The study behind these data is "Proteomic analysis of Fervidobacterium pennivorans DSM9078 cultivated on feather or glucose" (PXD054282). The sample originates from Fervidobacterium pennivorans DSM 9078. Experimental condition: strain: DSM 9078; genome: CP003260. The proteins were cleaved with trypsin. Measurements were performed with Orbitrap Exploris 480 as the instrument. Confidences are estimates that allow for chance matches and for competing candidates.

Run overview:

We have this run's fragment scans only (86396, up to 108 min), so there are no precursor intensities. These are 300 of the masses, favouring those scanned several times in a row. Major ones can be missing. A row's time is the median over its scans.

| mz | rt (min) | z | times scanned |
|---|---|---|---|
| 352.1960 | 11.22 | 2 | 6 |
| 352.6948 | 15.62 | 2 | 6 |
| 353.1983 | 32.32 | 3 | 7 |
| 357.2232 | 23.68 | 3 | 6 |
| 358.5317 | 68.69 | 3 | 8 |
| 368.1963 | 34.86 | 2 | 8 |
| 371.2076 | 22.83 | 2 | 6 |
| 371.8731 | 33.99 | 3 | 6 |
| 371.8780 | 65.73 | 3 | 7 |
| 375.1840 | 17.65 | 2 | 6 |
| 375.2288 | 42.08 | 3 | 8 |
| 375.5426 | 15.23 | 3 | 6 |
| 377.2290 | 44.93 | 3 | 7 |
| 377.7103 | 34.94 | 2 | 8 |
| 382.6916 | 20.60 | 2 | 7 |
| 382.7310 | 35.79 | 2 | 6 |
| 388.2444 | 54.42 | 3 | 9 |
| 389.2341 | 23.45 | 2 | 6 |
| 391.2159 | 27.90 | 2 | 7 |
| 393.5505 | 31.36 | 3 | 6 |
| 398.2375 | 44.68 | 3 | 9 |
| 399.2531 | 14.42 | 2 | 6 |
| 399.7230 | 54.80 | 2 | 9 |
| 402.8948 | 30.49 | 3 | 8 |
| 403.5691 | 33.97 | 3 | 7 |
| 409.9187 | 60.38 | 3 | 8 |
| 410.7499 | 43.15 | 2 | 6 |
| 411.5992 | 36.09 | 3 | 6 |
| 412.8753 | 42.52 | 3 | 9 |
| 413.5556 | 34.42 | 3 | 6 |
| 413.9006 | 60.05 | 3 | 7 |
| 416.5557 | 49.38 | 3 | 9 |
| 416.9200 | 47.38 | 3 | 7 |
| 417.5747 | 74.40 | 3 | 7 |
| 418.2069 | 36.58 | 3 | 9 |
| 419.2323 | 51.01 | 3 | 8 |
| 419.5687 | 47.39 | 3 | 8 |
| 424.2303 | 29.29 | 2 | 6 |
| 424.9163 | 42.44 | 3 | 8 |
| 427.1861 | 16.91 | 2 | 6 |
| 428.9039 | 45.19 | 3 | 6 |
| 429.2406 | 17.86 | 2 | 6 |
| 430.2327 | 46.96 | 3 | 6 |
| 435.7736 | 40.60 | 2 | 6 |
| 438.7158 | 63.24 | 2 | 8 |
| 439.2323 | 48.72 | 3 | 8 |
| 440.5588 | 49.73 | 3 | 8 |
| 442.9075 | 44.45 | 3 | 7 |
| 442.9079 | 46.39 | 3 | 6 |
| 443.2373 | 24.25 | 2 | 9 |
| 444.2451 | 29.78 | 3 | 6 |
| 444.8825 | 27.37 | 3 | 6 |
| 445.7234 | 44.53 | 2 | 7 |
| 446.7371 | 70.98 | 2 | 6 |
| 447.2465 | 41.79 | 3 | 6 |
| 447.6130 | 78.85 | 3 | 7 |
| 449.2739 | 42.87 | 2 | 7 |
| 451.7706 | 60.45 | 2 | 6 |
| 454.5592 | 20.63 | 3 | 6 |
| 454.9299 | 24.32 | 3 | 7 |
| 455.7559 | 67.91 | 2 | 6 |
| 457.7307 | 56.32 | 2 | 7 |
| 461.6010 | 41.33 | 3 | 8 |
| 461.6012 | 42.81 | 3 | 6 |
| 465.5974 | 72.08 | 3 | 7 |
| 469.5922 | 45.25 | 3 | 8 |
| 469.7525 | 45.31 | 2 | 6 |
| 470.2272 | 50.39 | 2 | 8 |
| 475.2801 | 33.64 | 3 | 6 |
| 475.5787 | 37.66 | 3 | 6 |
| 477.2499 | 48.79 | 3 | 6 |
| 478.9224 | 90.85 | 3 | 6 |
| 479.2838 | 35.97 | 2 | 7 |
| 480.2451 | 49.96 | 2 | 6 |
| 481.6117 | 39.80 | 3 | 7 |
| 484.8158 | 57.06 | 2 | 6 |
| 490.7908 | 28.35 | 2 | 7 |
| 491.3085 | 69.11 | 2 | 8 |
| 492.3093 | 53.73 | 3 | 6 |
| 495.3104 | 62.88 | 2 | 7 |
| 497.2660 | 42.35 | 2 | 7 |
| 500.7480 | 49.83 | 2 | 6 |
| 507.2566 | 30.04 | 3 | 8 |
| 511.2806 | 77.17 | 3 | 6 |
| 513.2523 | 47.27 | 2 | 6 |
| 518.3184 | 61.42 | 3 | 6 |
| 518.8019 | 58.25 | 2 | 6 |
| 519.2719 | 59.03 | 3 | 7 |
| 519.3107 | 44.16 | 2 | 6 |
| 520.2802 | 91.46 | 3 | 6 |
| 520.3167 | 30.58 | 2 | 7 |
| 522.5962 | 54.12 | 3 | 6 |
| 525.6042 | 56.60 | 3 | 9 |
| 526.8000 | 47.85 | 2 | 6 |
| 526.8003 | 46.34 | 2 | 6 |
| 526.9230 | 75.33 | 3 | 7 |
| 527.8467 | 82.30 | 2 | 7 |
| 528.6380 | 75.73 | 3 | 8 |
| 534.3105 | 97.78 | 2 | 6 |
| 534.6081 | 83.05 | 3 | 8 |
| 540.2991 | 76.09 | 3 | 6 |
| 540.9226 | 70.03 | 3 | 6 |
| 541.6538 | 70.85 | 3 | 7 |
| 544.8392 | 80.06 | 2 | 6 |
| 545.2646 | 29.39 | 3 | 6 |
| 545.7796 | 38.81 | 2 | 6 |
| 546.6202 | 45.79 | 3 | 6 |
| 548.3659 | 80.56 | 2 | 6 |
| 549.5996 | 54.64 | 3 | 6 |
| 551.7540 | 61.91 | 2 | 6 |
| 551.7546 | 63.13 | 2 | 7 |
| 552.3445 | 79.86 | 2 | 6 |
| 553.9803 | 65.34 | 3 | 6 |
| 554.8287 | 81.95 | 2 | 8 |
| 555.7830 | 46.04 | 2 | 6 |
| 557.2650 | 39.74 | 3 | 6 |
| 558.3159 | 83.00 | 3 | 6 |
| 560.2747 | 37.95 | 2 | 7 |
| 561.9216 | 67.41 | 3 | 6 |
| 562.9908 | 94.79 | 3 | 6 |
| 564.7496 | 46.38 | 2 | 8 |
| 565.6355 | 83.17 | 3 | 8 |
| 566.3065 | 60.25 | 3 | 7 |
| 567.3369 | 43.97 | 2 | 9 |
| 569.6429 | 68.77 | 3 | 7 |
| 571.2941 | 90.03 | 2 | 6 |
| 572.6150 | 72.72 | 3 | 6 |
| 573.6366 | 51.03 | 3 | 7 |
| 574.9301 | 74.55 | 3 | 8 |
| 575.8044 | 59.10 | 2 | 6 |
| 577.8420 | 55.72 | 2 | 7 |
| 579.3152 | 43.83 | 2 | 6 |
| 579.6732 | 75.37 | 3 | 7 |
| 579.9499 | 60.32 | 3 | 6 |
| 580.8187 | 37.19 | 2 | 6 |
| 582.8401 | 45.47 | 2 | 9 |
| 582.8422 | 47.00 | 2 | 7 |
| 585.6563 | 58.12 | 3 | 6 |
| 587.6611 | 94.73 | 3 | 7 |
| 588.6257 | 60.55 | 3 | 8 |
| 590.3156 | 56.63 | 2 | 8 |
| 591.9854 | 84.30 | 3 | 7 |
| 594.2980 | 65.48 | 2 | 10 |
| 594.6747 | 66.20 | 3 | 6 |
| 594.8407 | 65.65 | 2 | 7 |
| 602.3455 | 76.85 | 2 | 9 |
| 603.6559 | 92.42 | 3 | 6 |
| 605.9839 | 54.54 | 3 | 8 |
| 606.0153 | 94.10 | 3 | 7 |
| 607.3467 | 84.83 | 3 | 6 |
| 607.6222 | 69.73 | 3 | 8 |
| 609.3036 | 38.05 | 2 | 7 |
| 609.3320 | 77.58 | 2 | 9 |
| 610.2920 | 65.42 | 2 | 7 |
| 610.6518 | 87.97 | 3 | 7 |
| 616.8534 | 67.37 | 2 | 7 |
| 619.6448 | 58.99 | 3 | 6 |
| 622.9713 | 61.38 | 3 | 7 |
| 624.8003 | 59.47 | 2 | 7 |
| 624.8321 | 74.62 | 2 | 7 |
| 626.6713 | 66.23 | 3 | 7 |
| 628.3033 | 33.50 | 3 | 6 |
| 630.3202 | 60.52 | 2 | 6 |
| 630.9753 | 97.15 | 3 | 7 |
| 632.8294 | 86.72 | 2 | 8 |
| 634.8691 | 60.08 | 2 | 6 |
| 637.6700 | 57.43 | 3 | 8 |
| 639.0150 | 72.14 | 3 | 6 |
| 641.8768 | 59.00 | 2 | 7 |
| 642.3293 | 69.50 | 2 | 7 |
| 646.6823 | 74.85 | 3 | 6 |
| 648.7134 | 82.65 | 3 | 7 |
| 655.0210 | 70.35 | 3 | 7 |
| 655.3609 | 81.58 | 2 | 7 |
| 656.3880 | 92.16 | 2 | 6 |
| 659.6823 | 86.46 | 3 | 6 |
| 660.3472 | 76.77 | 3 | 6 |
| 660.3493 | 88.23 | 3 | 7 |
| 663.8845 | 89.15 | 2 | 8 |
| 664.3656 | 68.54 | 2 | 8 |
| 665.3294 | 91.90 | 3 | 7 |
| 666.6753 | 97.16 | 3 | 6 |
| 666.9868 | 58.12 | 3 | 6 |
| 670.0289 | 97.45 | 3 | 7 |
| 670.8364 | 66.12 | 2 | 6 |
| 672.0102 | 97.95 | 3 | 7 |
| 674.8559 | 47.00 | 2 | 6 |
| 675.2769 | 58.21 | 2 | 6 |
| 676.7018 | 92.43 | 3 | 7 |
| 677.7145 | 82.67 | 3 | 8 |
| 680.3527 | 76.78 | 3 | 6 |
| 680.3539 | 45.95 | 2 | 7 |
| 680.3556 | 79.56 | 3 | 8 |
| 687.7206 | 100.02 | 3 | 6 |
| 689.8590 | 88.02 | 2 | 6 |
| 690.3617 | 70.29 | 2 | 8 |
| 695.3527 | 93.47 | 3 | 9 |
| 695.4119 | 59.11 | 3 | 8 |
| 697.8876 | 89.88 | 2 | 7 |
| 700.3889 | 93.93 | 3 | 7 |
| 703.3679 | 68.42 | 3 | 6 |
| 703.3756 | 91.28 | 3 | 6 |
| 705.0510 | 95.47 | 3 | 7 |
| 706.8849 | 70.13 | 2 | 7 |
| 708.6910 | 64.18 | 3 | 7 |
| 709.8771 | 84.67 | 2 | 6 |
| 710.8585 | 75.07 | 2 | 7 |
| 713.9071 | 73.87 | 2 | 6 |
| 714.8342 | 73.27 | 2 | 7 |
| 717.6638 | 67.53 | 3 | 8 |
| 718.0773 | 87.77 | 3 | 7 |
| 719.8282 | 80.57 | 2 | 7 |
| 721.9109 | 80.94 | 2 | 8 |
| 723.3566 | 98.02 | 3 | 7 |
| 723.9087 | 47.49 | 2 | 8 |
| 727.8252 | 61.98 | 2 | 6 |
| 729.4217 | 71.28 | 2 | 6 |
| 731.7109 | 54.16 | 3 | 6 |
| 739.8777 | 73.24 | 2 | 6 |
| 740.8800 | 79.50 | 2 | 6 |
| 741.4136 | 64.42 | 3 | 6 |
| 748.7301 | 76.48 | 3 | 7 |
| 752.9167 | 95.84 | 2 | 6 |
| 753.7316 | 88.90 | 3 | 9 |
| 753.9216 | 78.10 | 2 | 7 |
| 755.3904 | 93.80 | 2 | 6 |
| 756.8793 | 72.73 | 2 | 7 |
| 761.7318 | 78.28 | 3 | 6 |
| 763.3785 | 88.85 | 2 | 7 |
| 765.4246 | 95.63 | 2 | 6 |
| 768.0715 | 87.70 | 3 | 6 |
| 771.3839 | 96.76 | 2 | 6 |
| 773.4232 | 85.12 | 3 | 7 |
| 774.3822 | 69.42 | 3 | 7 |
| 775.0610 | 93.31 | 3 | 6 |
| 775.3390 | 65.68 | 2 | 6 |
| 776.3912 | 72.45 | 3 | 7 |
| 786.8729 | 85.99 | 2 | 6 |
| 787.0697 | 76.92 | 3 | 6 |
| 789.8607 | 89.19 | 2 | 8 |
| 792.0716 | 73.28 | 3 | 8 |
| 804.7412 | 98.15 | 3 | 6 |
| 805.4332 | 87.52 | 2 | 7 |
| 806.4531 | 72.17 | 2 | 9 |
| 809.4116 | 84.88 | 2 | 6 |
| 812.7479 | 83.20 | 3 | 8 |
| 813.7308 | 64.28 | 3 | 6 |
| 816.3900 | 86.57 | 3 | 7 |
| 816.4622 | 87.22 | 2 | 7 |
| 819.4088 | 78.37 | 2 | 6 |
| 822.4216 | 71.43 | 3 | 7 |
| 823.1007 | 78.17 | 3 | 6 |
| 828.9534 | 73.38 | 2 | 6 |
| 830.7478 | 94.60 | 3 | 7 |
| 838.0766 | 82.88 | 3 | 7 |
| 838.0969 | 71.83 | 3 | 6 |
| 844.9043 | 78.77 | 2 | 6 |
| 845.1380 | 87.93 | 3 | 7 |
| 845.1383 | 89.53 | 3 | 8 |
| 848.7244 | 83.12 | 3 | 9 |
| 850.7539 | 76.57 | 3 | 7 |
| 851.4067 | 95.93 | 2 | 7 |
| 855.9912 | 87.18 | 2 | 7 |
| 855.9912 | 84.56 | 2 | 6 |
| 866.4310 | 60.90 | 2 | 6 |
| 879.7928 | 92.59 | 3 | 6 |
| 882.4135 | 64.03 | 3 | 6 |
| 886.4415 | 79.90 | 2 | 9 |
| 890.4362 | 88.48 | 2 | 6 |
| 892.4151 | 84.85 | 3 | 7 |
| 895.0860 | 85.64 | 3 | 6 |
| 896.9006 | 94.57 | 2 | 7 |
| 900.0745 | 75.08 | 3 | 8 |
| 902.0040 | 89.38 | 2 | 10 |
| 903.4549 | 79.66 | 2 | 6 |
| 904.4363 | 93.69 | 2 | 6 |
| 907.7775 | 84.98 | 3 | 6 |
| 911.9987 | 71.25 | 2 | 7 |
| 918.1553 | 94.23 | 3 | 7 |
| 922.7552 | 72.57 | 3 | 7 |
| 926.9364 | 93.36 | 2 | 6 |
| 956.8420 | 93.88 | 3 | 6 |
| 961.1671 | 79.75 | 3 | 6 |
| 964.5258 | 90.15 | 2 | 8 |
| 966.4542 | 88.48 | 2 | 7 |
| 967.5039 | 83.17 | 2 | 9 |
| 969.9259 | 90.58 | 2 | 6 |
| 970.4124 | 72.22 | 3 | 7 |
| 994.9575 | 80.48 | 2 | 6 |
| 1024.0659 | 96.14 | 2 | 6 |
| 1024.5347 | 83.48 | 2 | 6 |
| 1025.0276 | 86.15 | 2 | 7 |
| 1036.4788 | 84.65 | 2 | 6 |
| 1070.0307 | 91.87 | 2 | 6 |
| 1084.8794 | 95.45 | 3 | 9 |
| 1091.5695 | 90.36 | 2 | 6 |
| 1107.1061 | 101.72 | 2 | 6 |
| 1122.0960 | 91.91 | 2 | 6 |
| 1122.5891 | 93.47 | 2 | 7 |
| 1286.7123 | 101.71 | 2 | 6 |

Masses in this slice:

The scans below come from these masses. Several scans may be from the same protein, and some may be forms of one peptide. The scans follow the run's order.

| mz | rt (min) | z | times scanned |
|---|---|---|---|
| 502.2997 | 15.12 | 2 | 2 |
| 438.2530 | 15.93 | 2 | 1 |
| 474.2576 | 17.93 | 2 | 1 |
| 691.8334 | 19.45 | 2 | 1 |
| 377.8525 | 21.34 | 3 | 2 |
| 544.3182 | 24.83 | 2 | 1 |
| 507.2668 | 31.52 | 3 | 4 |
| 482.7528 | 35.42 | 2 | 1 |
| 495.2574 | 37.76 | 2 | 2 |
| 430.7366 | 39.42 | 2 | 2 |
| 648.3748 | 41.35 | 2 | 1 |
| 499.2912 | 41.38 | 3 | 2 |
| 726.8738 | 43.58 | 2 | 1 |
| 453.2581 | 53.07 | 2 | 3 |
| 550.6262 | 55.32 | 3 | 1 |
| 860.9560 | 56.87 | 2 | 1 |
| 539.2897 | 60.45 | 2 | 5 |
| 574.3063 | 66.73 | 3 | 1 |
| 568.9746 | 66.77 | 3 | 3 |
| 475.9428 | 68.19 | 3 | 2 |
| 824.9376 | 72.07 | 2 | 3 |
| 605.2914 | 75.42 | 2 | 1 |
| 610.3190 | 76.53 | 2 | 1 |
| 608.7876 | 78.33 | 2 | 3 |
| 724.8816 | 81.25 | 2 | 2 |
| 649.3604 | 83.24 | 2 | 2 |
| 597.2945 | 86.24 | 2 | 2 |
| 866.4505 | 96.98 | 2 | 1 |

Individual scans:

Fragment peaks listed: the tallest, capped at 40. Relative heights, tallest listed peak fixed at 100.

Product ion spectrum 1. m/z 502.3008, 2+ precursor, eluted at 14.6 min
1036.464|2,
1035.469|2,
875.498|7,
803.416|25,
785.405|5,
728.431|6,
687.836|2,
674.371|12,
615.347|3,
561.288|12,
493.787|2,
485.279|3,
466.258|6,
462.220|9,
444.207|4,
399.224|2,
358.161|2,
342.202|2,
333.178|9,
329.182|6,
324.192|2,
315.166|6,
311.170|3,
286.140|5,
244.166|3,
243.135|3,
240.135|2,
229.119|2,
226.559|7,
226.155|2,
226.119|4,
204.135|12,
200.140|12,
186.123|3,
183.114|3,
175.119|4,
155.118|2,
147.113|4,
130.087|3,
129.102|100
Interpreted peaks: {"y1-H2O": 129.102, "y7": 875.498, "y6": 728.431, "y1": 147.113, "y2": 244.166, "y1-NH3": 130.087, "y5": 615.347, "y2-H2O": 226.155, "precursor-NH3++": 493.787}
Possible sequences:
* KFLKENPK 0.90

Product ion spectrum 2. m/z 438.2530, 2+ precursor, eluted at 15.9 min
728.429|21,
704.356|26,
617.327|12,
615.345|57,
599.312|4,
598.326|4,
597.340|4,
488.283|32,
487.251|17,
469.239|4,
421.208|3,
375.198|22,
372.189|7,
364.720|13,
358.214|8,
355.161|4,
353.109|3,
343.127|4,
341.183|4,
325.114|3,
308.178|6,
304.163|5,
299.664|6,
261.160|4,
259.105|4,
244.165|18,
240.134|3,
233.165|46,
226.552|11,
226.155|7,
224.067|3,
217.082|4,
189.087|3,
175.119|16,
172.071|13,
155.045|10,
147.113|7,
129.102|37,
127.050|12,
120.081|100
Relative to scan 1, the neutral mass is about 128.10 Da lighter. Shared peaks include scan 1's y1, y2, y5 and y6.
Interpreted peaks: {"Imm-F": 120.081, "y5": 615.345, "a2": 233.165, "y1-H2O": 129.102, "y6": 728.429, "y2": 244.165, "y4": 487.251, "y6++": 364.720, "internal KEN": 372.189, "y2-H2O": 226.155, "y1": 147.113, "y5++": 308.178, "y5-NH3++": 299.664, "y4-H2O": 469.239, "y5-H2O": 597.340, "b2": 261.160, "y3-NH3": 341.183, "y5-NH3": 598.326}
Possible sequences:
* FLKENPK 0.99
Likely interfering peptide: GNSELAER (2+, m/z 438.21): b2 172.071, y1 175.119, b3 259.105, y2 304.163, y3 375.198, y4 488.283, y5 617.327, y6 704.356

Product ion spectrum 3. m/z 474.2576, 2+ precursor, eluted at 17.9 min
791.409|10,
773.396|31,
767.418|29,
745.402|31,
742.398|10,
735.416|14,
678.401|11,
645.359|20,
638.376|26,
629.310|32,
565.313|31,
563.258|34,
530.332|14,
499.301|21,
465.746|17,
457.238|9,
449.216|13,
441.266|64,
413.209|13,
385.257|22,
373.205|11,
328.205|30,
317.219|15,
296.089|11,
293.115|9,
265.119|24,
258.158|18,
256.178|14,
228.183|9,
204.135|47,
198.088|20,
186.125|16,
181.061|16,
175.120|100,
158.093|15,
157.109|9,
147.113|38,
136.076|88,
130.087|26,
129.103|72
Interpreted peaks: {"y1": 175.120, "Imm-Y": 136.076, "b4": 563.258, "a6": 745.402, "b6": 773.396, "y5++": 328.205, "y6-NH3": 767.418, "y5-NH3": 638.376, "a2": 265.119, "y3": 385.257, "y4": 499.301, "precursor-NH3++": 465.746, "y1-NH3": 158.093, "b3": 449.216, "y1-H2O": 157.109, "b2": 293.115}
Possible sequences:
* YERNPLR 0.98

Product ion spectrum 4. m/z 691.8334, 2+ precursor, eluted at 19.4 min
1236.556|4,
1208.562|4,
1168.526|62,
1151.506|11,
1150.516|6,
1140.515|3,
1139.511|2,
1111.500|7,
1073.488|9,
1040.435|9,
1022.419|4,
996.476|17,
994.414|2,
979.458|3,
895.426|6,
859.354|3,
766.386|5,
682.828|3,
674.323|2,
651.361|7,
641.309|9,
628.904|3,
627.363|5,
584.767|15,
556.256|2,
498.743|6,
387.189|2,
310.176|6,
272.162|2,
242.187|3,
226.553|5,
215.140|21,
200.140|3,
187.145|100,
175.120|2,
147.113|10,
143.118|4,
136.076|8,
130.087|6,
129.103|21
Interpreted peaks: {"a2": 187.145, "y10": 1168.526, "y1-H2O": 129.103, "b2": 215.140, "y8": 996.476, "y10++": 584.767, "y10-NH3": 1151.506, "y1": 147.113, "b10": 1073.488, "y11++": 641.309, "Imm-Y": 136.076, "y9": 1111.500, "y5": 651.361, "y10-H2O": 1150.516, "y1-NH3": 130.087, "y2": 310.176, "y7": 895.426, "y8++": 498.743, "y6": 766.386, "a11": 1208.562, "b11": 1236.556, "precursor-H2O++": 682.828, "y8-NH3": 979.458, "b3": 272.162, "y9++": 556.256, "b4": 387.189}
Possible sequences:
* TLGDTEDRANYK 0.99

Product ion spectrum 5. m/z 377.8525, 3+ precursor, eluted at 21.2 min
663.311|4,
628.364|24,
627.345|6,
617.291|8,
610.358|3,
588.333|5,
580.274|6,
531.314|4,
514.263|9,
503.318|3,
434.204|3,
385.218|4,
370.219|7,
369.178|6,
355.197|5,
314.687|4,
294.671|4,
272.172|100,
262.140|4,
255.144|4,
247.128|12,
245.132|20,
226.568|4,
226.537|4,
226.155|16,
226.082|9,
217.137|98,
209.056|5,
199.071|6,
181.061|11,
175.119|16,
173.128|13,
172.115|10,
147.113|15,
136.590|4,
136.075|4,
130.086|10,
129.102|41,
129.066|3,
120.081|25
Interpreted peaks: {"y2": 272.172, "Imm-F": 120.081, "y1": 175.119, "b2-H2O": 226.082, "internal PKEFD": 617.291, "b5-H2O": 580.274, "internal PKE": 355.197, "y5": 663.311, "y2++": 136.590, "y2-NH3": 255.144}
Possible sequences:
* ENPKEFDPR 0.90

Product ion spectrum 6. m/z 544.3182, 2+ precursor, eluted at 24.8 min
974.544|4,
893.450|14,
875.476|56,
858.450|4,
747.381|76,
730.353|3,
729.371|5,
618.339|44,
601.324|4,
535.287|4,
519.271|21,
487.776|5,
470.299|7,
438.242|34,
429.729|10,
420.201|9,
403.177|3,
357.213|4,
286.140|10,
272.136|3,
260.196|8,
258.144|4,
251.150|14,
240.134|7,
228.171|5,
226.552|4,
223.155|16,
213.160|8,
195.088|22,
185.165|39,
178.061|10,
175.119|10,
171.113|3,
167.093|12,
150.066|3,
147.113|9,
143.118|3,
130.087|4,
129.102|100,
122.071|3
Interpreted peaks: {"y6": 747.381, "y7": 875.476, "y5": 618.339, "a2": 185.165, "y7++": 438.242, "y4": 519.271, "y1": 175.119, "y7-NH3++": 429.729, "y3": 420.201, "b2": 213.160, "internal KE-H2O": 240.134, "b4": 470.299, "y8++": 487.776, "internal VK": 228.171, "y6-H2O": 729.371, "y8": 974.544, "internal VKE": 357.213, "internal KE": 258.144, "y7-NH3": 858.450, "y6-NH3": 730.353, "y2-NH3": 272.136, "y3-NH3": 403.177}
Possible sequences:
* LVKEVVMNR 0.99

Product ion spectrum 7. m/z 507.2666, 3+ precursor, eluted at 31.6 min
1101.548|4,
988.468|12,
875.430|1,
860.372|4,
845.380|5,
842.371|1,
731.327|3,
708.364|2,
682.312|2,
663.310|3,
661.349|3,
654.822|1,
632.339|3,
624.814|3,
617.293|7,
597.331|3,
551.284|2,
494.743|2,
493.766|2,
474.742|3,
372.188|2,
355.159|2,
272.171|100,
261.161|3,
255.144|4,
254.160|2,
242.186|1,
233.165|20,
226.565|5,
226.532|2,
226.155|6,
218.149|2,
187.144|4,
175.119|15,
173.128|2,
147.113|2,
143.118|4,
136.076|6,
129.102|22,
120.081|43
Against scan 5, the neutral mass is about 388.24 Da heavier. The peaks in common include that scan's y1, y2 and y5.
Interpreted peaks: {"y2": 272.171, "Imm-F": 120.081, "a2": 233.165, "y1": 175.119, "internal PKEFD": 617.293, "internal PK": 226.155, "y2-NH3": 255.144, "y5": 663.310, "b2": 261.161, "b5": 632.339, "b10++": 624.814, "y2-H2O": 254.160, "b8++": 493.766, "internal KEN": 372.188, "internal LK": 242.186}
Possible sequences:
* FLKENPKEFDPR 0.99

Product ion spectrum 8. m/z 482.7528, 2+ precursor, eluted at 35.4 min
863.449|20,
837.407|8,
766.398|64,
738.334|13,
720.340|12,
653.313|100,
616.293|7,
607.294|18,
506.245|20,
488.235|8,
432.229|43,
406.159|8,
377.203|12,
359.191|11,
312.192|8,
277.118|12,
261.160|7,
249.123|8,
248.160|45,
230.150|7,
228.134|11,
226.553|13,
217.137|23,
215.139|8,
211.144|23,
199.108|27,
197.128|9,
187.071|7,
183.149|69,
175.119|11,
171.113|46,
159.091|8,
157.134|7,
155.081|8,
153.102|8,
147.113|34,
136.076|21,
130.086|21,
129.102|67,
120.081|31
Interpreted peaks: {"y5": 653.313, "internal PI-CO": 183.149, "y1-H2O": 129.102, "y6": 766.398, "a2": 171.113, "y2": 248.160, "y7++": 432.229, "y1": 147.113, "Imm-F": 120.081, "b2": 199.108, "internal PI": 211.144, "y1-NH3": 130.086, "y7": 863.449, "y4": 506.245, "internal FE": 277.118, "y3": 377.203, "y3-H2O": 359.191, "internal FEE": 406.159, "b3": 312.192, "y4-H2O": 488.235, "internal FE-CO": 249.123, "internal PIFEE": 616.293, "y2-H2O": 230.150, "internal IF": 261.160}
Possible sequences:
* TPIFEETK 0.99

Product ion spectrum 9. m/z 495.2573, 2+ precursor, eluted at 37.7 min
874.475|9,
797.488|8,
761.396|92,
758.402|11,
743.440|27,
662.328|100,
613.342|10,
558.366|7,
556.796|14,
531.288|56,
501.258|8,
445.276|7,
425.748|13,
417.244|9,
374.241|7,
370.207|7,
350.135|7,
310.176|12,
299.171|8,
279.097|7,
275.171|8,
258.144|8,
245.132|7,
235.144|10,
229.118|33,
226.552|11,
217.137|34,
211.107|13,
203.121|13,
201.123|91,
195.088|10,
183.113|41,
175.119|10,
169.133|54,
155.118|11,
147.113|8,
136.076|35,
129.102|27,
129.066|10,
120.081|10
Interpreted peaks: {"y5": 662.328, "y6": 761.396, "a2": 201.123, "y4": 531.288, "b2": 229.118, "b2-H2O": 211.107, "b3-H2O": 310.176, "y3": 417.244, "internal VMNR": 501.258}
Possible sequences:
* EVVMNRLE 0.99

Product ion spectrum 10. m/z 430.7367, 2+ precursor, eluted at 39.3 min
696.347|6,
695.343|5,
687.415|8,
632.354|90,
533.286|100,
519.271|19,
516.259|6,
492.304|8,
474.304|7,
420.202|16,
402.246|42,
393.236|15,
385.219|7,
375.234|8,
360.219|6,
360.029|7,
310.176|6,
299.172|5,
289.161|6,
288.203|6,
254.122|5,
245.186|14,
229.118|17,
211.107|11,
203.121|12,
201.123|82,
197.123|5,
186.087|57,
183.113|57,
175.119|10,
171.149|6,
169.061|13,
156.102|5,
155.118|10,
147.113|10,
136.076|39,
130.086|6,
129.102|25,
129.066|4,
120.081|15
Compared with scan 9, this peptide measures about 129.04 Da lighter. Shared peaks include scan 9's b2. Shifted by that mass: that scan's y3 to 288.203 (y2 here), y4 to 402.246 (y3 here), y5 to 533.286 (y4 here), y6 to 632.354 (y5 here).
Interpreted peaks: {"y4": 533.286, "y5": 632.354, "a2": 201.123, "y3": 402.246, "b2": 229.118, "b2-H2O": 211.107, "y3-NH3": 385.219, "b3-H2O": 310.176, "y2": 288.203, "y4-NH3": 516.259}
Possible sequences:
* EVVMNRL 0.98

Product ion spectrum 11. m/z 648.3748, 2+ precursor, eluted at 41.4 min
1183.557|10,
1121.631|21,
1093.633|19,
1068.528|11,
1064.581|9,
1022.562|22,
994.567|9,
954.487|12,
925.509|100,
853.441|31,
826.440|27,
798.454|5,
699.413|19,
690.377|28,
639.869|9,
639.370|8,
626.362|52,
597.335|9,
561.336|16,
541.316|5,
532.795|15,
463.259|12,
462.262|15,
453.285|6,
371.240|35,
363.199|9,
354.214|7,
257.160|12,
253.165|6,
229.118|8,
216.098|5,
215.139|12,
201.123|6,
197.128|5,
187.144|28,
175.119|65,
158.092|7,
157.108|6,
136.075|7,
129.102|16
Interpreted peaks: {"y9": 925.509, "y1": 175.119, "b3": 371.240, "a2": 187.144, "b8": 826.440, "b10": 1022.562, "b11": 1121.631, "y7": 699.413, "a11": 1093.633, "y10-NH3++": 532.795, "b2": 215.139, "y9++": 463.259, "y2-NH3": 257.160, "y10-NH3": 1064.581, "precursor-H2O++ 13C": 639.869, "a10": 994.567, "b5": 597.335, "precursor-H2O++": 639.370, "b3-NH3": 354.214, "y1-NH3": 158.092, "y4-NH3": 453.285, "y1-H2O": 157.108, "b2-H2O": 197.128}
Possible sequences:
* TLRPEGTAPVVR 0.99

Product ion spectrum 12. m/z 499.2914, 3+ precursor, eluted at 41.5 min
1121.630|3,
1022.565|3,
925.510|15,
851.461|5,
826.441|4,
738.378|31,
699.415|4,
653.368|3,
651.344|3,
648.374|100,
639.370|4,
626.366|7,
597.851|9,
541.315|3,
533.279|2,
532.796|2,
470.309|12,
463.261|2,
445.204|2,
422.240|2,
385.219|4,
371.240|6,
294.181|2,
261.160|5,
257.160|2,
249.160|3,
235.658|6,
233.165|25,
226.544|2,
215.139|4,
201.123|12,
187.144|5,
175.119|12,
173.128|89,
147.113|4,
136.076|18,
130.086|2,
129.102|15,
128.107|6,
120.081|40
Relative to scan 11, the neutral mass is about 200.12 Da heavier. Shared peaks include that scan's y1, y7, y9 and y9++.
Interpreted peaks: {"y12++": 648.374, "a2": 173.128, "y9": 925.510, "b2": 201.123, "y1": 175.119, "y4": 470.309, "y11++": 597.851, "y4++": 235.658, "internal TLR": 371.240, "internal IT-CO": 187.144, "y7": 699.415, "internal IT": 215.139, "y12-H2O++": 639.370, "y2-NH3": 257.160, "y10-NH3++": 532.796, "y9++": 463.261}
Possible sequences:
* SITLRPEGTAPVVR 0.99
Likely interfering peptide: FLSTQQFK (2+, m/z 499.77): y1 147.113, b2 261.160, y2 294.181, y3 422.240, y5 651.344, y6 738.378, y7 851.461

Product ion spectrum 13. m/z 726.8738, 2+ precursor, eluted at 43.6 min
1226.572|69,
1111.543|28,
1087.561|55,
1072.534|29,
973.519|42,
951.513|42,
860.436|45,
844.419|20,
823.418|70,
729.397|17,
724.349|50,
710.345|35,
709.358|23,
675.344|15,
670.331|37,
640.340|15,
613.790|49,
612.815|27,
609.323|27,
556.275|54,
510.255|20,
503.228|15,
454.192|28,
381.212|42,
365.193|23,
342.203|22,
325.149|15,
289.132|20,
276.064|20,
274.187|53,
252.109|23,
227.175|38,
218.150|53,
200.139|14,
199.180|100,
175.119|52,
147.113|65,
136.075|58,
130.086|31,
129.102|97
Interpreted peaks: {"a2": 199.180, "y1-H2O": 129.102, "y7": 823.418, "y10": 1226.572, "y1": 147.113, "Imm-Y": 136.075, "y9++": 556.275, "y2": 218.150, "y6": 724.349, "y10++": 613.790, "y3": 381.212, "y8": 951.513, "b2": 227.175, "y11++": 670.331, "y1-NH3": 130.086, "b9": 1072.534, "y9": 1111.543, "y5": 609.323, "b3": 342.203, "internal DC(+57.02)": 276.064, "b7": 844.419, "y4": 510.255, "internal C(+57.02)K": 289.132, "b6": 729.397, "internal DC(+57.02)KV": 503.228, "y2-H2O": 200.139}
Possible sequences:
* LLDC(+57.02)KVDVEYAK 0.99

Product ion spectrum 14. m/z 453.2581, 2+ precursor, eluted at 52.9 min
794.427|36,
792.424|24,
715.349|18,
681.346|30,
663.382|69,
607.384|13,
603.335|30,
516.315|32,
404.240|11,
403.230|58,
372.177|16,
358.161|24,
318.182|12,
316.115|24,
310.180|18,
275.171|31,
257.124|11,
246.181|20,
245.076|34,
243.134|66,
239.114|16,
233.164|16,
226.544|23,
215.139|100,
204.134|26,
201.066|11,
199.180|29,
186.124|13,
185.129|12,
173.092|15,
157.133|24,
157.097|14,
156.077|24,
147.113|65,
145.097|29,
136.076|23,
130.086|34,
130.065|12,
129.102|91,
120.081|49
Interpreted peaks: {"a2": 215.139, "y1-H2O": 129.102, "y7": 663.382, "b2": 243.134, "y1": 147.113, "y5": 403.230, "Imm-F": 120.081, "y1-NH3": 130.086, "y6": 516.315, "y3": 275.171, "y2": 204.134, "y8": 792.424, "y2-H2O": 186.124, "internal FLG": 318.182, "internal GAAG": 257.124}
Possible sequences:
* LEFLGAAGK 0.99

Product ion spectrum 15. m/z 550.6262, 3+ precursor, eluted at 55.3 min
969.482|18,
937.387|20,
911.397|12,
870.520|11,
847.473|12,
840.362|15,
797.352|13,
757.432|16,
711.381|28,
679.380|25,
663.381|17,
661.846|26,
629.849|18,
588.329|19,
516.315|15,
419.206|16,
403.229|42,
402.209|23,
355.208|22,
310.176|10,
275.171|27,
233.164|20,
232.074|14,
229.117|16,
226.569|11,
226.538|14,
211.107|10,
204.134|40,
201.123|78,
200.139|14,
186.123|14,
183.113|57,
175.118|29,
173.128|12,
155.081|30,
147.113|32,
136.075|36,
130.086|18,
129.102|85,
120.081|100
Against scan 14, this peptide measures about 744.36 Da heavier. The peaks in common include scan 14's y1, y2, y3, y5, y6 and y7.
Interpreted peaks: {"Imm-F": 120.081, "y1-H2O": 129.102, "a2": 201.123, "y5": 403.229, "y2": 204.134, "y1": 147.113, "y13++": 711.381, "y3": 275.171, "y12++": 661.846, "y13-CH4SO++": 679.380, "y11++": 588.329, "y1-NH3": 130.086, "b8-H2O": 969.482, "y12-CH4SO++": 629.849, "y7": 663.381, "b2": 229.117, "y6": 516.315, "y2-H2O": 186.123, "b3-H2O": 310.176, "b2-H2O": 211.107}
Possible sequences:
* EVVM(+15.99)NRLEFLGAAGK 0.99

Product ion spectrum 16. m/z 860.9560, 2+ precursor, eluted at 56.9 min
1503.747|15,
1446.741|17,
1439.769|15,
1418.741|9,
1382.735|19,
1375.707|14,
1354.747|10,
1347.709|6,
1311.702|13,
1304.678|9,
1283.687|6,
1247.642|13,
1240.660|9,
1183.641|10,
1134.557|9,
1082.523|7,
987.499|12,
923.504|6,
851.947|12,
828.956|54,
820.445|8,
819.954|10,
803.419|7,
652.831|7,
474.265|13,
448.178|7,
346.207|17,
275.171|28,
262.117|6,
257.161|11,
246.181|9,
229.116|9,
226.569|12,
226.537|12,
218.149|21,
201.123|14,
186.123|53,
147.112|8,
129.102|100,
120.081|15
Compared with scan 15, this peptide measures about 71.04 Da heavier. The peaks in common include that scan's b2. Moved by the same mass: scan 15's y1 to 218.149 (y2 here), y2 to 275.171 (y3 here), y3 to 346.207 (y4 here), y5 to 474.265 (y6 here).
Interpreted peaks: {"precursor-CH4SO++": 828.956, "y3": 275.171, "y2": 218.149, "b13-CH4SO": 1382.735, "y4": 346.207, "b13": 1446.741, "Imm-F": 120.081, "b14-CH4SO": 1439.769, "b14": 1503.747, "b12": 1375.707, "a2": 201.123, "y6": 474.265, "b12-CH4SO": 1311.702, "b10": 1247.642, "b8": 987.499, "precursor-H2O++": 851.947, "y3-H2O": 257.161, "b10-CH4SO": 1183.641, "b11-CH4SO": 1240.660, "b9": 1134.557, "b2": 229.116, "a13": 1418.741, "b11": 1304.678, "b11++": 652.831, "a12": 1347.709}
Possible sequences:
* EVVM(+15.99)NRLEFLGAAGKA 0.99

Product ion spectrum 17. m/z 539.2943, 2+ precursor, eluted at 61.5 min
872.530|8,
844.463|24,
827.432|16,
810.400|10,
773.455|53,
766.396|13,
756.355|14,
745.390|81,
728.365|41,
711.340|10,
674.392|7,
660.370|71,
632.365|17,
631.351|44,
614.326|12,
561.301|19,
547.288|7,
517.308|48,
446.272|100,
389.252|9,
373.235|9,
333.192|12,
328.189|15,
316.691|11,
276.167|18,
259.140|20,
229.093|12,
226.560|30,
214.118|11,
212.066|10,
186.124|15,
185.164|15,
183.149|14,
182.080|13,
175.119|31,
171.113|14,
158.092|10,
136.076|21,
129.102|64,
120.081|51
Interpreted peaks: {"Imm-F": 120.081, "a2": 171.113, "y6": 766.396}
Possible sequences:
* TPIFEETKL 0.55

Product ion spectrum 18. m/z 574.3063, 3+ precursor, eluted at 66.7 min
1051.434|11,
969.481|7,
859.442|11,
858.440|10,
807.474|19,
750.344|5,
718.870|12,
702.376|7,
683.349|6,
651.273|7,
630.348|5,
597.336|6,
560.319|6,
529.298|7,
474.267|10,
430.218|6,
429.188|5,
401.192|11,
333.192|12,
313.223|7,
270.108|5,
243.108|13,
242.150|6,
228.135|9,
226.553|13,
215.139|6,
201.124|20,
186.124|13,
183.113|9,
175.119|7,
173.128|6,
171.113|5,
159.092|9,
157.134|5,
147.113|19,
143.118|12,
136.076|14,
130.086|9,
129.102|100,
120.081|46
Interpreted peaks: {"Imm-F": 120.081, "a2": 201.124, "y6": 474.267, "b7": 858.440, "b8-H2O": 969.481}
Possible sequences:
* EVVM(+15.99)NRLEFLGAAGKA 0.60

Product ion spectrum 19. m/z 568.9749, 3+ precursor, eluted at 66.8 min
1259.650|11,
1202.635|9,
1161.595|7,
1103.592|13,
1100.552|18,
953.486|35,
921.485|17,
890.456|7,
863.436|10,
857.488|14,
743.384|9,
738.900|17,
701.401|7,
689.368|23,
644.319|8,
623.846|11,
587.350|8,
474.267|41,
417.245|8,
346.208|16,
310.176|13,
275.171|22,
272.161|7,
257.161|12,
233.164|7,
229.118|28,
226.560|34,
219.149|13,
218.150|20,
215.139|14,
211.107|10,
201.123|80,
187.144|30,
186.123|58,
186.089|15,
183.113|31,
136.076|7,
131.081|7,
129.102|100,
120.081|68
Relative to scan 16, this peptide measures about 15.99 Da lighter. Recurring here: scan 16's b2, y2, y3, y4 and y6.
Interpreted peaks: {"a2": 201.123, "Imm-F": 120.081, "internal GK": 186.123, "y6": 474.267, "b8-H2O": 953.486, "b2": 229.118, "y13++": 689.368, "y3": 275.171, "y2": 218.150, "b9-H2O": 1100.552, "y14++": 738.900, "y4": 346.208, "b3-H2O": 310.176, "y3-H2O": 257.161, "y12++": 623.846, "b2-H2O": 211.107, "y7": 587.350, "y5": 417.245}
Possible sequences:
* EVVMNRLEFLGAAGKA 0.99

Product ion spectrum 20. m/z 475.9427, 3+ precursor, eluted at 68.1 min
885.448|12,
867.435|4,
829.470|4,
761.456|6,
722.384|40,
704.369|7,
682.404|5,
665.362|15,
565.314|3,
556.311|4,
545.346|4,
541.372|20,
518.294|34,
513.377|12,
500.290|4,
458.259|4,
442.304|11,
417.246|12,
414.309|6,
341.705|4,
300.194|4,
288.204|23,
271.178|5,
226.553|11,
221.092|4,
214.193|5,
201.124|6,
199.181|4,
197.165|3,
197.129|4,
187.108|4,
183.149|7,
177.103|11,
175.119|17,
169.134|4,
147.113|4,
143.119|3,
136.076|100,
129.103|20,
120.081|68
Interpreted peaks: {"Imm-Y": 136.076, "Imm-F": 120.081, "y6": 722.384, "y4": 518.294, "y2": 288.204, "b5": 541.372, "y1": 175.119, "y5": 665.362, "y7": 885.448, "y3": 417.246, "a5": 513.377, "b4": 442.304, "y6-H2O": 704.369, "a4": 414.309, "internal IS": 201.124, "b7": 761.456, "y2-NH3": 271.178, "a2": 214.193, "y7-H2O": 867.435, "internal YG": 221.092, "internal SLV": 300.194}
Possible sequences:
* KISLVYGFTEIR 0.99

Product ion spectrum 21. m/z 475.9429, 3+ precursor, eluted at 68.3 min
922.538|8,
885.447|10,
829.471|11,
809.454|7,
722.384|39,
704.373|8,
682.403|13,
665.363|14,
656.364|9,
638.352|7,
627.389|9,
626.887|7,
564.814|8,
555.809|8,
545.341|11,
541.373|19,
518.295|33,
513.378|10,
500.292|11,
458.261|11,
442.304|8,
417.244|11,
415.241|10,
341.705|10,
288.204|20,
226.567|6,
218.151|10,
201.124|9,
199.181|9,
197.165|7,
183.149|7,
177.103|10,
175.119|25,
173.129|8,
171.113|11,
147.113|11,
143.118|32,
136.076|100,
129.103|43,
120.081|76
The same precursor as scan 20 and at about the same time. Recurring here: scan 20's b5, y1, y2, y3, y4, y5, y6 and y7.
Interpreted peaks: {"Imm-Y": 136.076, "Imm-F": 120.081, "y6": 722.384, "y4": 518.295, "y1": 175.119, "y2": 288.204, "b5": 541.373, "y5": 665.363, "y3": 417.244, "a5": 513.378, "y7": 885.447, "internal IS": 201.124, "y6-H2O": 704.373, "b4": 442.304, "internal IS-CO": 173.129}
Possible sequences:
* KISLVYGFTEIR 0.99

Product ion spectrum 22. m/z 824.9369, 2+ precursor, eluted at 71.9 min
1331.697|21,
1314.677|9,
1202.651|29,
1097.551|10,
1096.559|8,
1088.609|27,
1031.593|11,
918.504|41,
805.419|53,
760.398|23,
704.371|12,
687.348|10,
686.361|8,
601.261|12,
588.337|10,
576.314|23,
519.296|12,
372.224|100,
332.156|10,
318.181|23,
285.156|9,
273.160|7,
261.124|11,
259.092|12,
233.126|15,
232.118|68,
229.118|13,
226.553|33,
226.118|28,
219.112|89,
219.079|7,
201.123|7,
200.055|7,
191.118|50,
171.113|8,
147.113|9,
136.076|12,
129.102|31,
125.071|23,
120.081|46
Interpreted peaks: {"y3": 372.224, "b2": 219.112, "y7": 805.419, "a2": 191.118, "Imm-F": 120.081, "y8": 918.504, "y1-H2O": 129.102, "y11": 1202.651, "internal PQ": 226.118, "y10": 1088.609, "y5": 576.314, "b3": 318.181, "y12": 1331.697, "internal VE": 229.118, "y6": 704.371, "y4": 519.296, "b6-NH3": 601.261, "y9": 1031.593, "y6-NH3": 687.348, "y1": 147.113, "internal NGL": 285.156, "y12-NH3": 1314.677, "internal GL": 171.113, "internal VE-CO": 201.123}
Possible sequences:
* AFVENGLITQGFPQK 0.99

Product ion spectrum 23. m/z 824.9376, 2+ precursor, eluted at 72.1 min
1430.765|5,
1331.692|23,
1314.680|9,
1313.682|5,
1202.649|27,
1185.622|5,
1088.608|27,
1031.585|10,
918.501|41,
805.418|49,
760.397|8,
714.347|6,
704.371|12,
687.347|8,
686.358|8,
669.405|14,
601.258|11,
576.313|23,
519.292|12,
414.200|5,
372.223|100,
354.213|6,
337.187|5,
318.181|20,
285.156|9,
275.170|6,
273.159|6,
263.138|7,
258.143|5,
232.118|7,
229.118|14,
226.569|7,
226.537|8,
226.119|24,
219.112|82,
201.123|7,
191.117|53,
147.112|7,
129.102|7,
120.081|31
Same precursor as scan 22 and at about the same time. Shared peaks include that scan's y5, y6, y7, y8, y9, y10, y11 and y12.
Interpreted peaks: {"y3": 372.223, "b2": 219.112, "a2": 191.117, "y7": 805.418, "y8": 918.501, "Imm-F": 120.081, "y10": 1088.608, "y11": 1202.649, "internal PQ": 226.119, "y12": 1331.692, "y5": 576.313, "b3": 318.181, "internal VE": 229.118, "y4": 519.292, "y6": 704.371, "b6-NH3": 601.258, "y9": 1031.585, "internal NGL": 285.156, "y6-NH3": 687.347, "y1-H2O": 129.102, "internal VE-CO": 201.123, "y1": 147.112, "b7-NH3": 714.347, "y3-H2O": 354.213, "y2": 275.170, "y11-NH3": 1185.622, "internal ENGL": 414.200, "y13": 1430.765, "y12-H2O": 1313.682, "y2-NH3": 258.143}
Possible sequences:
* AFVENGLITQGFPQK 0.99

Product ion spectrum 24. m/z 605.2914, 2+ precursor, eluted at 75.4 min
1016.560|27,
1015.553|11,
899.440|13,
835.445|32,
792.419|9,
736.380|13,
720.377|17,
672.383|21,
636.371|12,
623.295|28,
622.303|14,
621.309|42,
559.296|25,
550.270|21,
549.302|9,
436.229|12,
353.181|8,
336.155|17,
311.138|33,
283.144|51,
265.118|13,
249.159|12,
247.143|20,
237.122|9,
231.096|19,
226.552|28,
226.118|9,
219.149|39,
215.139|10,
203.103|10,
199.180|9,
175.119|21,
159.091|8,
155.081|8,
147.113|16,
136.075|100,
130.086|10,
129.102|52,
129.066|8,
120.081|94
Interpreted peaks: {"Imm-Y": 136.075, "Imm-F": 120.081, "a2": 283.144, "b2": 311.138, "y7-CH4SO": 835.445, "y5": 623.295, "y5-CH4SO": 559.296, "y1": 175.119, "y6-CH4SO": 672.383, "y7": 899.440, "y6": 736.380}
Possible sequences:
* YFYIGPM(+15.99)FR 0.99

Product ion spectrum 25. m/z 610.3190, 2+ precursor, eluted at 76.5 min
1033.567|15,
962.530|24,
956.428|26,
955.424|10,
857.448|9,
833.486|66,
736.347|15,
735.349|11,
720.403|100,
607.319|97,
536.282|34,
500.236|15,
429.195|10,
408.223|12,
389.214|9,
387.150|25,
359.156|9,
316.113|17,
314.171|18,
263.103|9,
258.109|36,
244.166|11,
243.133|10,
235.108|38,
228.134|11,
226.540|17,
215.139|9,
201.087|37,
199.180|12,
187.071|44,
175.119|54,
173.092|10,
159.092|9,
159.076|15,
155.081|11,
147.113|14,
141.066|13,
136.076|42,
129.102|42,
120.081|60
Interpreted peaks: {"y6": 720.403, "y5": 607.319, "y7": 833.486, "Imm-F": 120.081, "y1": 175.119, "b2": 187.071, "internal AE": 201.087, "b3": 258.109, "y4": 536.282, "b4": 387.150, "y8": 962.530, "internal AEL": 314.171, "internal DAE": 316.113, "y9": 1033.567, "a2": 159.076, "b5": 500.236, "internal DAEL": 429.195, "internal EL": 243.133, "internal AE-CO": 173.092, "a4": 359.156, "internal EL-CO": 215.139, "y3": 389.214}
Possible sequences:
* ADAELIAFVDR 0.99

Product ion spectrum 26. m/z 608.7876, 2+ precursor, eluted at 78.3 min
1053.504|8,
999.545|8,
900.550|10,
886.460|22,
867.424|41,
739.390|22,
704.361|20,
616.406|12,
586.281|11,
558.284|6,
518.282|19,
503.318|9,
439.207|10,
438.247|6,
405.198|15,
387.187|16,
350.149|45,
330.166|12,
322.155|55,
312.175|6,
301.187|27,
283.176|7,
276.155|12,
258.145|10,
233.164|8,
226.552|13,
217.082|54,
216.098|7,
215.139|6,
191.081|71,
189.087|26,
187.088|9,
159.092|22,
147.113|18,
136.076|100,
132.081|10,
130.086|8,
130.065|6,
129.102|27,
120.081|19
Interpreted peaks: {"Imm-Y": 136.076, "a2": 322.155, "b2": 350.149, "y6": 867.424, "y1-H2O": 129.102, "Imm-W": 159.092, "y5": 704.361, "y4": 518.282, "y1": 147.113, "y3-H2O": 387.187, "y3": 405.198, "y2": 276.155, "y2-H2O": 258.145, "y1-NH3": 130.086, "y7": 1053.504}
Possible sequences:
* YWYWIEEK 0.99

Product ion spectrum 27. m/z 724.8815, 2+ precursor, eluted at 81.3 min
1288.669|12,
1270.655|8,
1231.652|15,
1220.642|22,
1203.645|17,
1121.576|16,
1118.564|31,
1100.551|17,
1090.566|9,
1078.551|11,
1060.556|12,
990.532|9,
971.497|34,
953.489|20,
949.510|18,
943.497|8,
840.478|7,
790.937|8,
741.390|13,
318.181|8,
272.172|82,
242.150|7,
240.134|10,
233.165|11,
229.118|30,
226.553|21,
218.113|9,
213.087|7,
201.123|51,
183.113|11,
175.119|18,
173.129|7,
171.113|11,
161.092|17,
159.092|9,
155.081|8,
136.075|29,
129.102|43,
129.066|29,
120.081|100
Against scan 19, this peptide measures about 256.15 Da lighter. The peaks in common include scan 19's b2. Shifted by that mass: that scan's y5 to 161.092 (y2 here), y6 to 218.113 (y3 here).
Interpreted peaks: {"Imm-F": 120.081, "a2": 201.123, "b8": 971.497, "b9": 1118.564, "b2": 229.118, "internal GA": 129.066, "y11": 1220.642, "b8-H2O": 953.489, "b9-H2O": 1100.551, "y2": 161.092, "y10": 1121.576, "b10": 1231.652, "b11": 1288.669, "internal LG": 171.113, "y3": 218.113, "y9": 990.532, "a9": 1090.566, "internal FLG": 318.181, "a8": 943.497, "b11-H2O": 1270.655, "internal LGA": 242.150}
Possible sequences:
* EVVMNRLEFLGAA 0.99

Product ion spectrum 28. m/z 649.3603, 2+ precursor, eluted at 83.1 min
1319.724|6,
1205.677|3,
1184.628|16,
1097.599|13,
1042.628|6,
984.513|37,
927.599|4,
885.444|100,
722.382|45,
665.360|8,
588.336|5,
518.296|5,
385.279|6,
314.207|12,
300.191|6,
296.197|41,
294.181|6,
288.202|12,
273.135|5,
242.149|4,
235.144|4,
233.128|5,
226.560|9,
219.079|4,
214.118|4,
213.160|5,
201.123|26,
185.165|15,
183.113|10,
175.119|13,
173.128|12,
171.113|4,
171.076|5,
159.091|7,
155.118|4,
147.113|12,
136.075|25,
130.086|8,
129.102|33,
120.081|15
Relative to scan 20, this peptide measures about 128.10 Da lighter. The peaks in common include that scan's y1, y2, y4, y5, y6 and y7. Shifted by that mass: scan 20's b4 to 314.207 (b3 here).
Interpreted peaks: {"y7": 885.444, "y6": 722.382, "b3-H2O": 296.197, "y8": 984.513, "b2": 201.123, "Imm-Y": 136.075, "y10": 1184.628, "Imm-F": 120.081, "internal LV-CO": 185.165, "y9": 1097.599, "y1": 175.119, "b3": 314.207, "y2": 288.202, "a2": 173.128, "b2-H2O": 183.113, "y5": 665.360, "internal SLV": 300.191, "internal LV": 213.160, "y4": 518.296}
Possible sequences:
* ISLVYGFTEIR 0.99

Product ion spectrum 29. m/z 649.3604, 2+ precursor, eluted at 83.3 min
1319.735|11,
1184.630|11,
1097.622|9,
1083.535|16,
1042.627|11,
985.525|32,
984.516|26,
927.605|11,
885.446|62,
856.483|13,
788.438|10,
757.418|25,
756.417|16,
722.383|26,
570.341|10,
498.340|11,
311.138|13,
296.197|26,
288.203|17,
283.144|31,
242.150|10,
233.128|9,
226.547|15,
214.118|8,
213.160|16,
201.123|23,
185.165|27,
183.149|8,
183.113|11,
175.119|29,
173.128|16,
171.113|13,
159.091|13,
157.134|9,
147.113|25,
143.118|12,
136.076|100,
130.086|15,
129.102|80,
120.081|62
The same precursor as scan 28 and at about the same time. The peaks in common include scan 28's b2, y1, y2, y6, y7, y8 and y10.
Interpreted peaks: {"Imm-Y": 136.076, "Imm-F": 120.081, "y7": 885.446, "y8 13C": 985.525, "y1": 175.119, "internal LV-CO": 185.165, "y8": 984.516, "y6": 722.383, "b3-H2O": 296.197, "b2": 201.123, "y2": 288.203, "a2": 173.128, "internal LV": 213.160, "y10": 1184.630, "b2-H2O": 183.113}
Possible sequences:
* ISLVYGFTEIR 0.99

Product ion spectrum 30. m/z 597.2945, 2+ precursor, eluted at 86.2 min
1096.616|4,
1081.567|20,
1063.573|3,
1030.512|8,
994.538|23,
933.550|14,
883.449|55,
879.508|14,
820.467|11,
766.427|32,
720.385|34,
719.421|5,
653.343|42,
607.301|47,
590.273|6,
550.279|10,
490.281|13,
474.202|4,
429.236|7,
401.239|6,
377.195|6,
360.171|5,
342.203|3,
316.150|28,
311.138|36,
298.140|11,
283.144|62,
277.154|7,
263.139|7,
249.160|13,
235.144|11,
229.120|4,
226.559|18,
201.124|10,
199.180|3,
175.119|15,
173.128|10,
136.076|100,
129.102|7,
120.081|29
Compared with scan 24, the neutral mass is about 15.99 Da lighter. Recurring here: scan 24's b2 and y1. Moved by the same mass: that scan's y5 to 607.301, y6 to 720.385, y7 to 883.449.
Interpreted peaks: {"Imm-Y": 136.076, "a2": 283.144, "y7": 883.449, "y5": 607.301, "b2": 311.138, "y6": 720.385, "Imm-F": 120.081, "y1": 175.119, "internal YI-CO": 249.160, "y4": 550.279, "y8": 1030.512, "internal YI": 277.154, "y5-NH3": 590.273, "b3": 474.202}
Possible sequences:
* YFYIGPMFR 0.99
Likely interfering peptide: LSDLLYIMAR (2+, m/z 597.83): b2 201.124, b3 316.150, y3 377.195, b4 429.236, y4 490.281, y5 653.343, y6 766.427, y7 879.508, y8 994.538, y9 1081.567

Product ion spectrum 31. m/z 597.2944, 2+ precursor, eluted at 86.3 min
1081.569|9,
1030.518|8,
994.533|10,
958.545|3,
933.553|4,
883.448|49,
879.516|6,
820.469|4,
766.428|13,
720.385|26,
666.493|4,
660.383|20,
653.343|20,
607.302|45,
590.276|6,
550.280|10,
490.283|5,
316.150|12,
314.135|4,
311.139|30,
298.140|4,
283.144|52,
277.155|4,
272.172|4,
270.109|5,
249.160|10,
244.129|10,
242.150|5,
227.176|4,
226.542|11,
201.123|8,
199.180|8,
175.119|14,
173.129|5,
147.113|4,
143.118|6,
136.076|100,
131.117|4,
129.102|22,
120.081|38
The same precursor as scan 30 and at about the same time. Recurring here: that scan's b2, y1, y4, y5, y6, y7 and y8.
Interpreted peaks: {"Imm-Y": 136.076, "a2": 283.144, "y7": 883.448, "y5": 607.302, "Imm-F": 120.081, "b2": 311.139, "y6": 720.385, "y1": 175.119, "y4": 550.280, "internal YI-CO": 249.160, "y8": 1030.518, "y5-NH3": 590.276, "internal YI": 277.155}
Possible sequences:
* YFYIGPMFR 0.99
Likely interfering peptide: LSDLLYIMAR (2+, m/z 597.83): b2 201.123, b3 316.150, y4 490.283, y5 653.343, y6 766.428, y7 879.516, y8 994.533, y9 1081.569

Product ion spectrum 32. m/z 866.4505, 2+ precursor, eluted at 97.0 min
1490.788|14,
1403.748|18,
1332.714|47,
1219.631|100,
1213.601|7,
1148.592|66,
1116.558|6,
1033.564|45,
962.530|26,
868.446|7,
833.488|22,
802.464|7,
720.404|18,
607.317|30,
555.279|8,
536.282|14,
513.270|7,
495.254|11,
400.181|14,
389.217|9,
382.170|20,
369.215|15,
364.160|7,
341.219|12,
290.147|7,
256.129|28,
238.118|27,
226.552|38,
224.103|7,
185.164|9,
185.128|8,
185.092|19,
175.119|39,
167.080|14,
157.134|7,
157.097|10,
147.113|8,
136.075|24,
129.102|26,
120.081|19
Compared with scan 25, the neutral mass is about 512.26 Da heavier. Recurring here: that scan's y1, y3, y4, y5, y6, y7, y8 and y9.
Interpreted peaks: {"y11": 1219.631, "y10": 1148.592, "y12": 1332.714, "y9": 1033.564, "y1": 175.119, "y5": 607.317, "internal PSA": 256.129, "internal PSA-H2O": 238.118, "y8": 962.530, "y7": 833.488, "b5-H2O": 382.170, "internal SP": 185.092, "Imm-F": 120.081, "y6": 720.404, "y13": 1403.748, "internal PSAL": 369.215, "internal SP-H2O": 167.080, "b5": 400.181, "y14": 1490.788, "y4": 536.282, "b6-H2O": 495.254, "internal SP-CO": 157.097, "y3": 389.217, "internal PSALAD": 555.279, "internal AL": 185.128, "y2": 290.147, "b6": 513.270, "b3-H2O": 224.103, "internal AL-CO": 157.134}
Possible sequences:
* GSPSALADAELIAFVDR 0.99

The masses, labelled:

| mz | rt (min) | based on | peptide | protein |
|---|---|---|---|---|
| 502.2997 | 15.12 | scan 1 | KFLKENPK | Fructose-1,6-bisphosphate aldolase, class II (H9UAT4) |
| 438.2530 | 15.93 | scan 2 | FLKENPK | Fructose-1,6-bisphosphate aldolase, class II (H9UAT4) |
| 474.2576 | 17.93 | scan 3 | YERNPLR | hisS |
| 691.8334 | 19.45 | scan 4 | TLGDTEDRANYK | hisS |
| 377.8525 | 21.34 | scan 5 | ENPKEFDPR | Fructose-1,6-bisphosphate aldolase, class II (H9UAT4) |
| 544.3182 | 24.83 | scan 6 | LVKEVVMNR | Fructose-1,6-bisphosphate aldolase, class II (H9UAT4) |
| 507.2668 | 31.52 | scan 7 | FLKENPKEFDPR | Fructose-1,6-bisphosphate aldolase, class II (H9UAT4) |
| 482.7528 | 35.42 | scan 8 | TPIFEETK | hisS |
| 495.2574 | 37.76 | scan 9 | EVVMNRLE | Fructose-1,6-bisphosphate aldolase, class II (H9UAT4) |
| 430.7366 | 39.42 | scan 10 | EVVMNRL | Fructose-1,6-bisphosphate aldolase, class II (H9UAT4) |
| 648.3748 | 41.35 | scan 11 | TLRPEGTAPVVR | hisS |
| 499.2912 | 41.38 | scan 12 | SITLRPEGTAPVVR | hisS |
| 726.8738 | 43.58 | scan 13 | LLDC(+57.02)KVDVEYAK | hisS |
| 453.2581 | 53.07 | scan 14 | LEFLGAAGK | Fructose-1,6-bisphosphate aldolase, class II (H9UAT4) |
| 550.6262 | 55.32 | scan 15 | EVVM(+15.99)NRLEFLGAAGK | Fructose-1,6-bisphosphate aldolase, class II (H9UAT4) |
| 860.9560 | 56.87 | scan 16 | EVVM(+15.99)NRLEFLGAAGKA | Fructose-1,6-bisphosphate aldolase, class II (H9UAT4) |
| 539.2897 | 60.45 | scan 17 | TPIFEETKL (uncertain) | hisS, if the peptide is right |
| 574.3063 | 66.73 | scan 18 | EVVM(+15.99)NRLEFLGAAGKA (uncertain) | Fructose-1,6-bisphosphate aldolase, class II (H9UAT4), if the peptide is right |
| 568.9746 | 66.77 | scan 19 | EVVMNRLEFLGAAGKA | Fructose-1,6-bisphosphate aldolase, class II (H9UAT4) |
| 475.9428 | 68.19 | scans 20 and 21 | KISLVYGFTEIR | hisS |
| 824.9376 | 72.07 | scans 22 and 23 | AFVENGLITQGFPQK | hisS |
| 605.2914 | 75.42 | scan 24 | YFYIGPM(+15.99)FR | hisS |
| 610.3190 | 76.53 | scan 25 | ADAELIAFVDR | hisS |
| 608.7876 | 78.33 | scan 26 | YWYWIEEK | hisS |
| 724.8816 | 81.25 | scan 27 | EVVMNRLEFLGAA | Fructose-1,6-bisphosphate aldolase, class II (H9UAT4) |
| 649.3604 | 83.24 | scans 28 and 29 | ISLVYGFTEIR | hisS |
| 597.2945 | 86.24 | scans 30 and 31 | YFYIGPMFR | hisS |
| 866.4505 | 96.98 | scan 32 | GSPSALADAELIAFVDR | hisS |

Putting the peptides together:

- Scans 1, 2, 5, 6, 7, 9, 10, 14, 15, 16, 19 and 27: 11 peptides of Fructose-1,6-bisphosphate aldolase, class II (Ferpe_0489, H9UAT4). These scans cover residues 272-284 and 293-311 of its 311 residues. Scan 18 may belong here too.
- Scans 3, 4, 8, 11, 12, 13, 20, 21, 22, 23, 24, 25, 26, 28, 29, 30, 31 and 32: 13 peptides of Histidine--tRNA ligase (hisS, H9UEH2). These scans cover residues 18-25, 28-47, 74-111, 132-148, 164-175 and 197-215 of its 421 residues. Scan 17 may belong here too.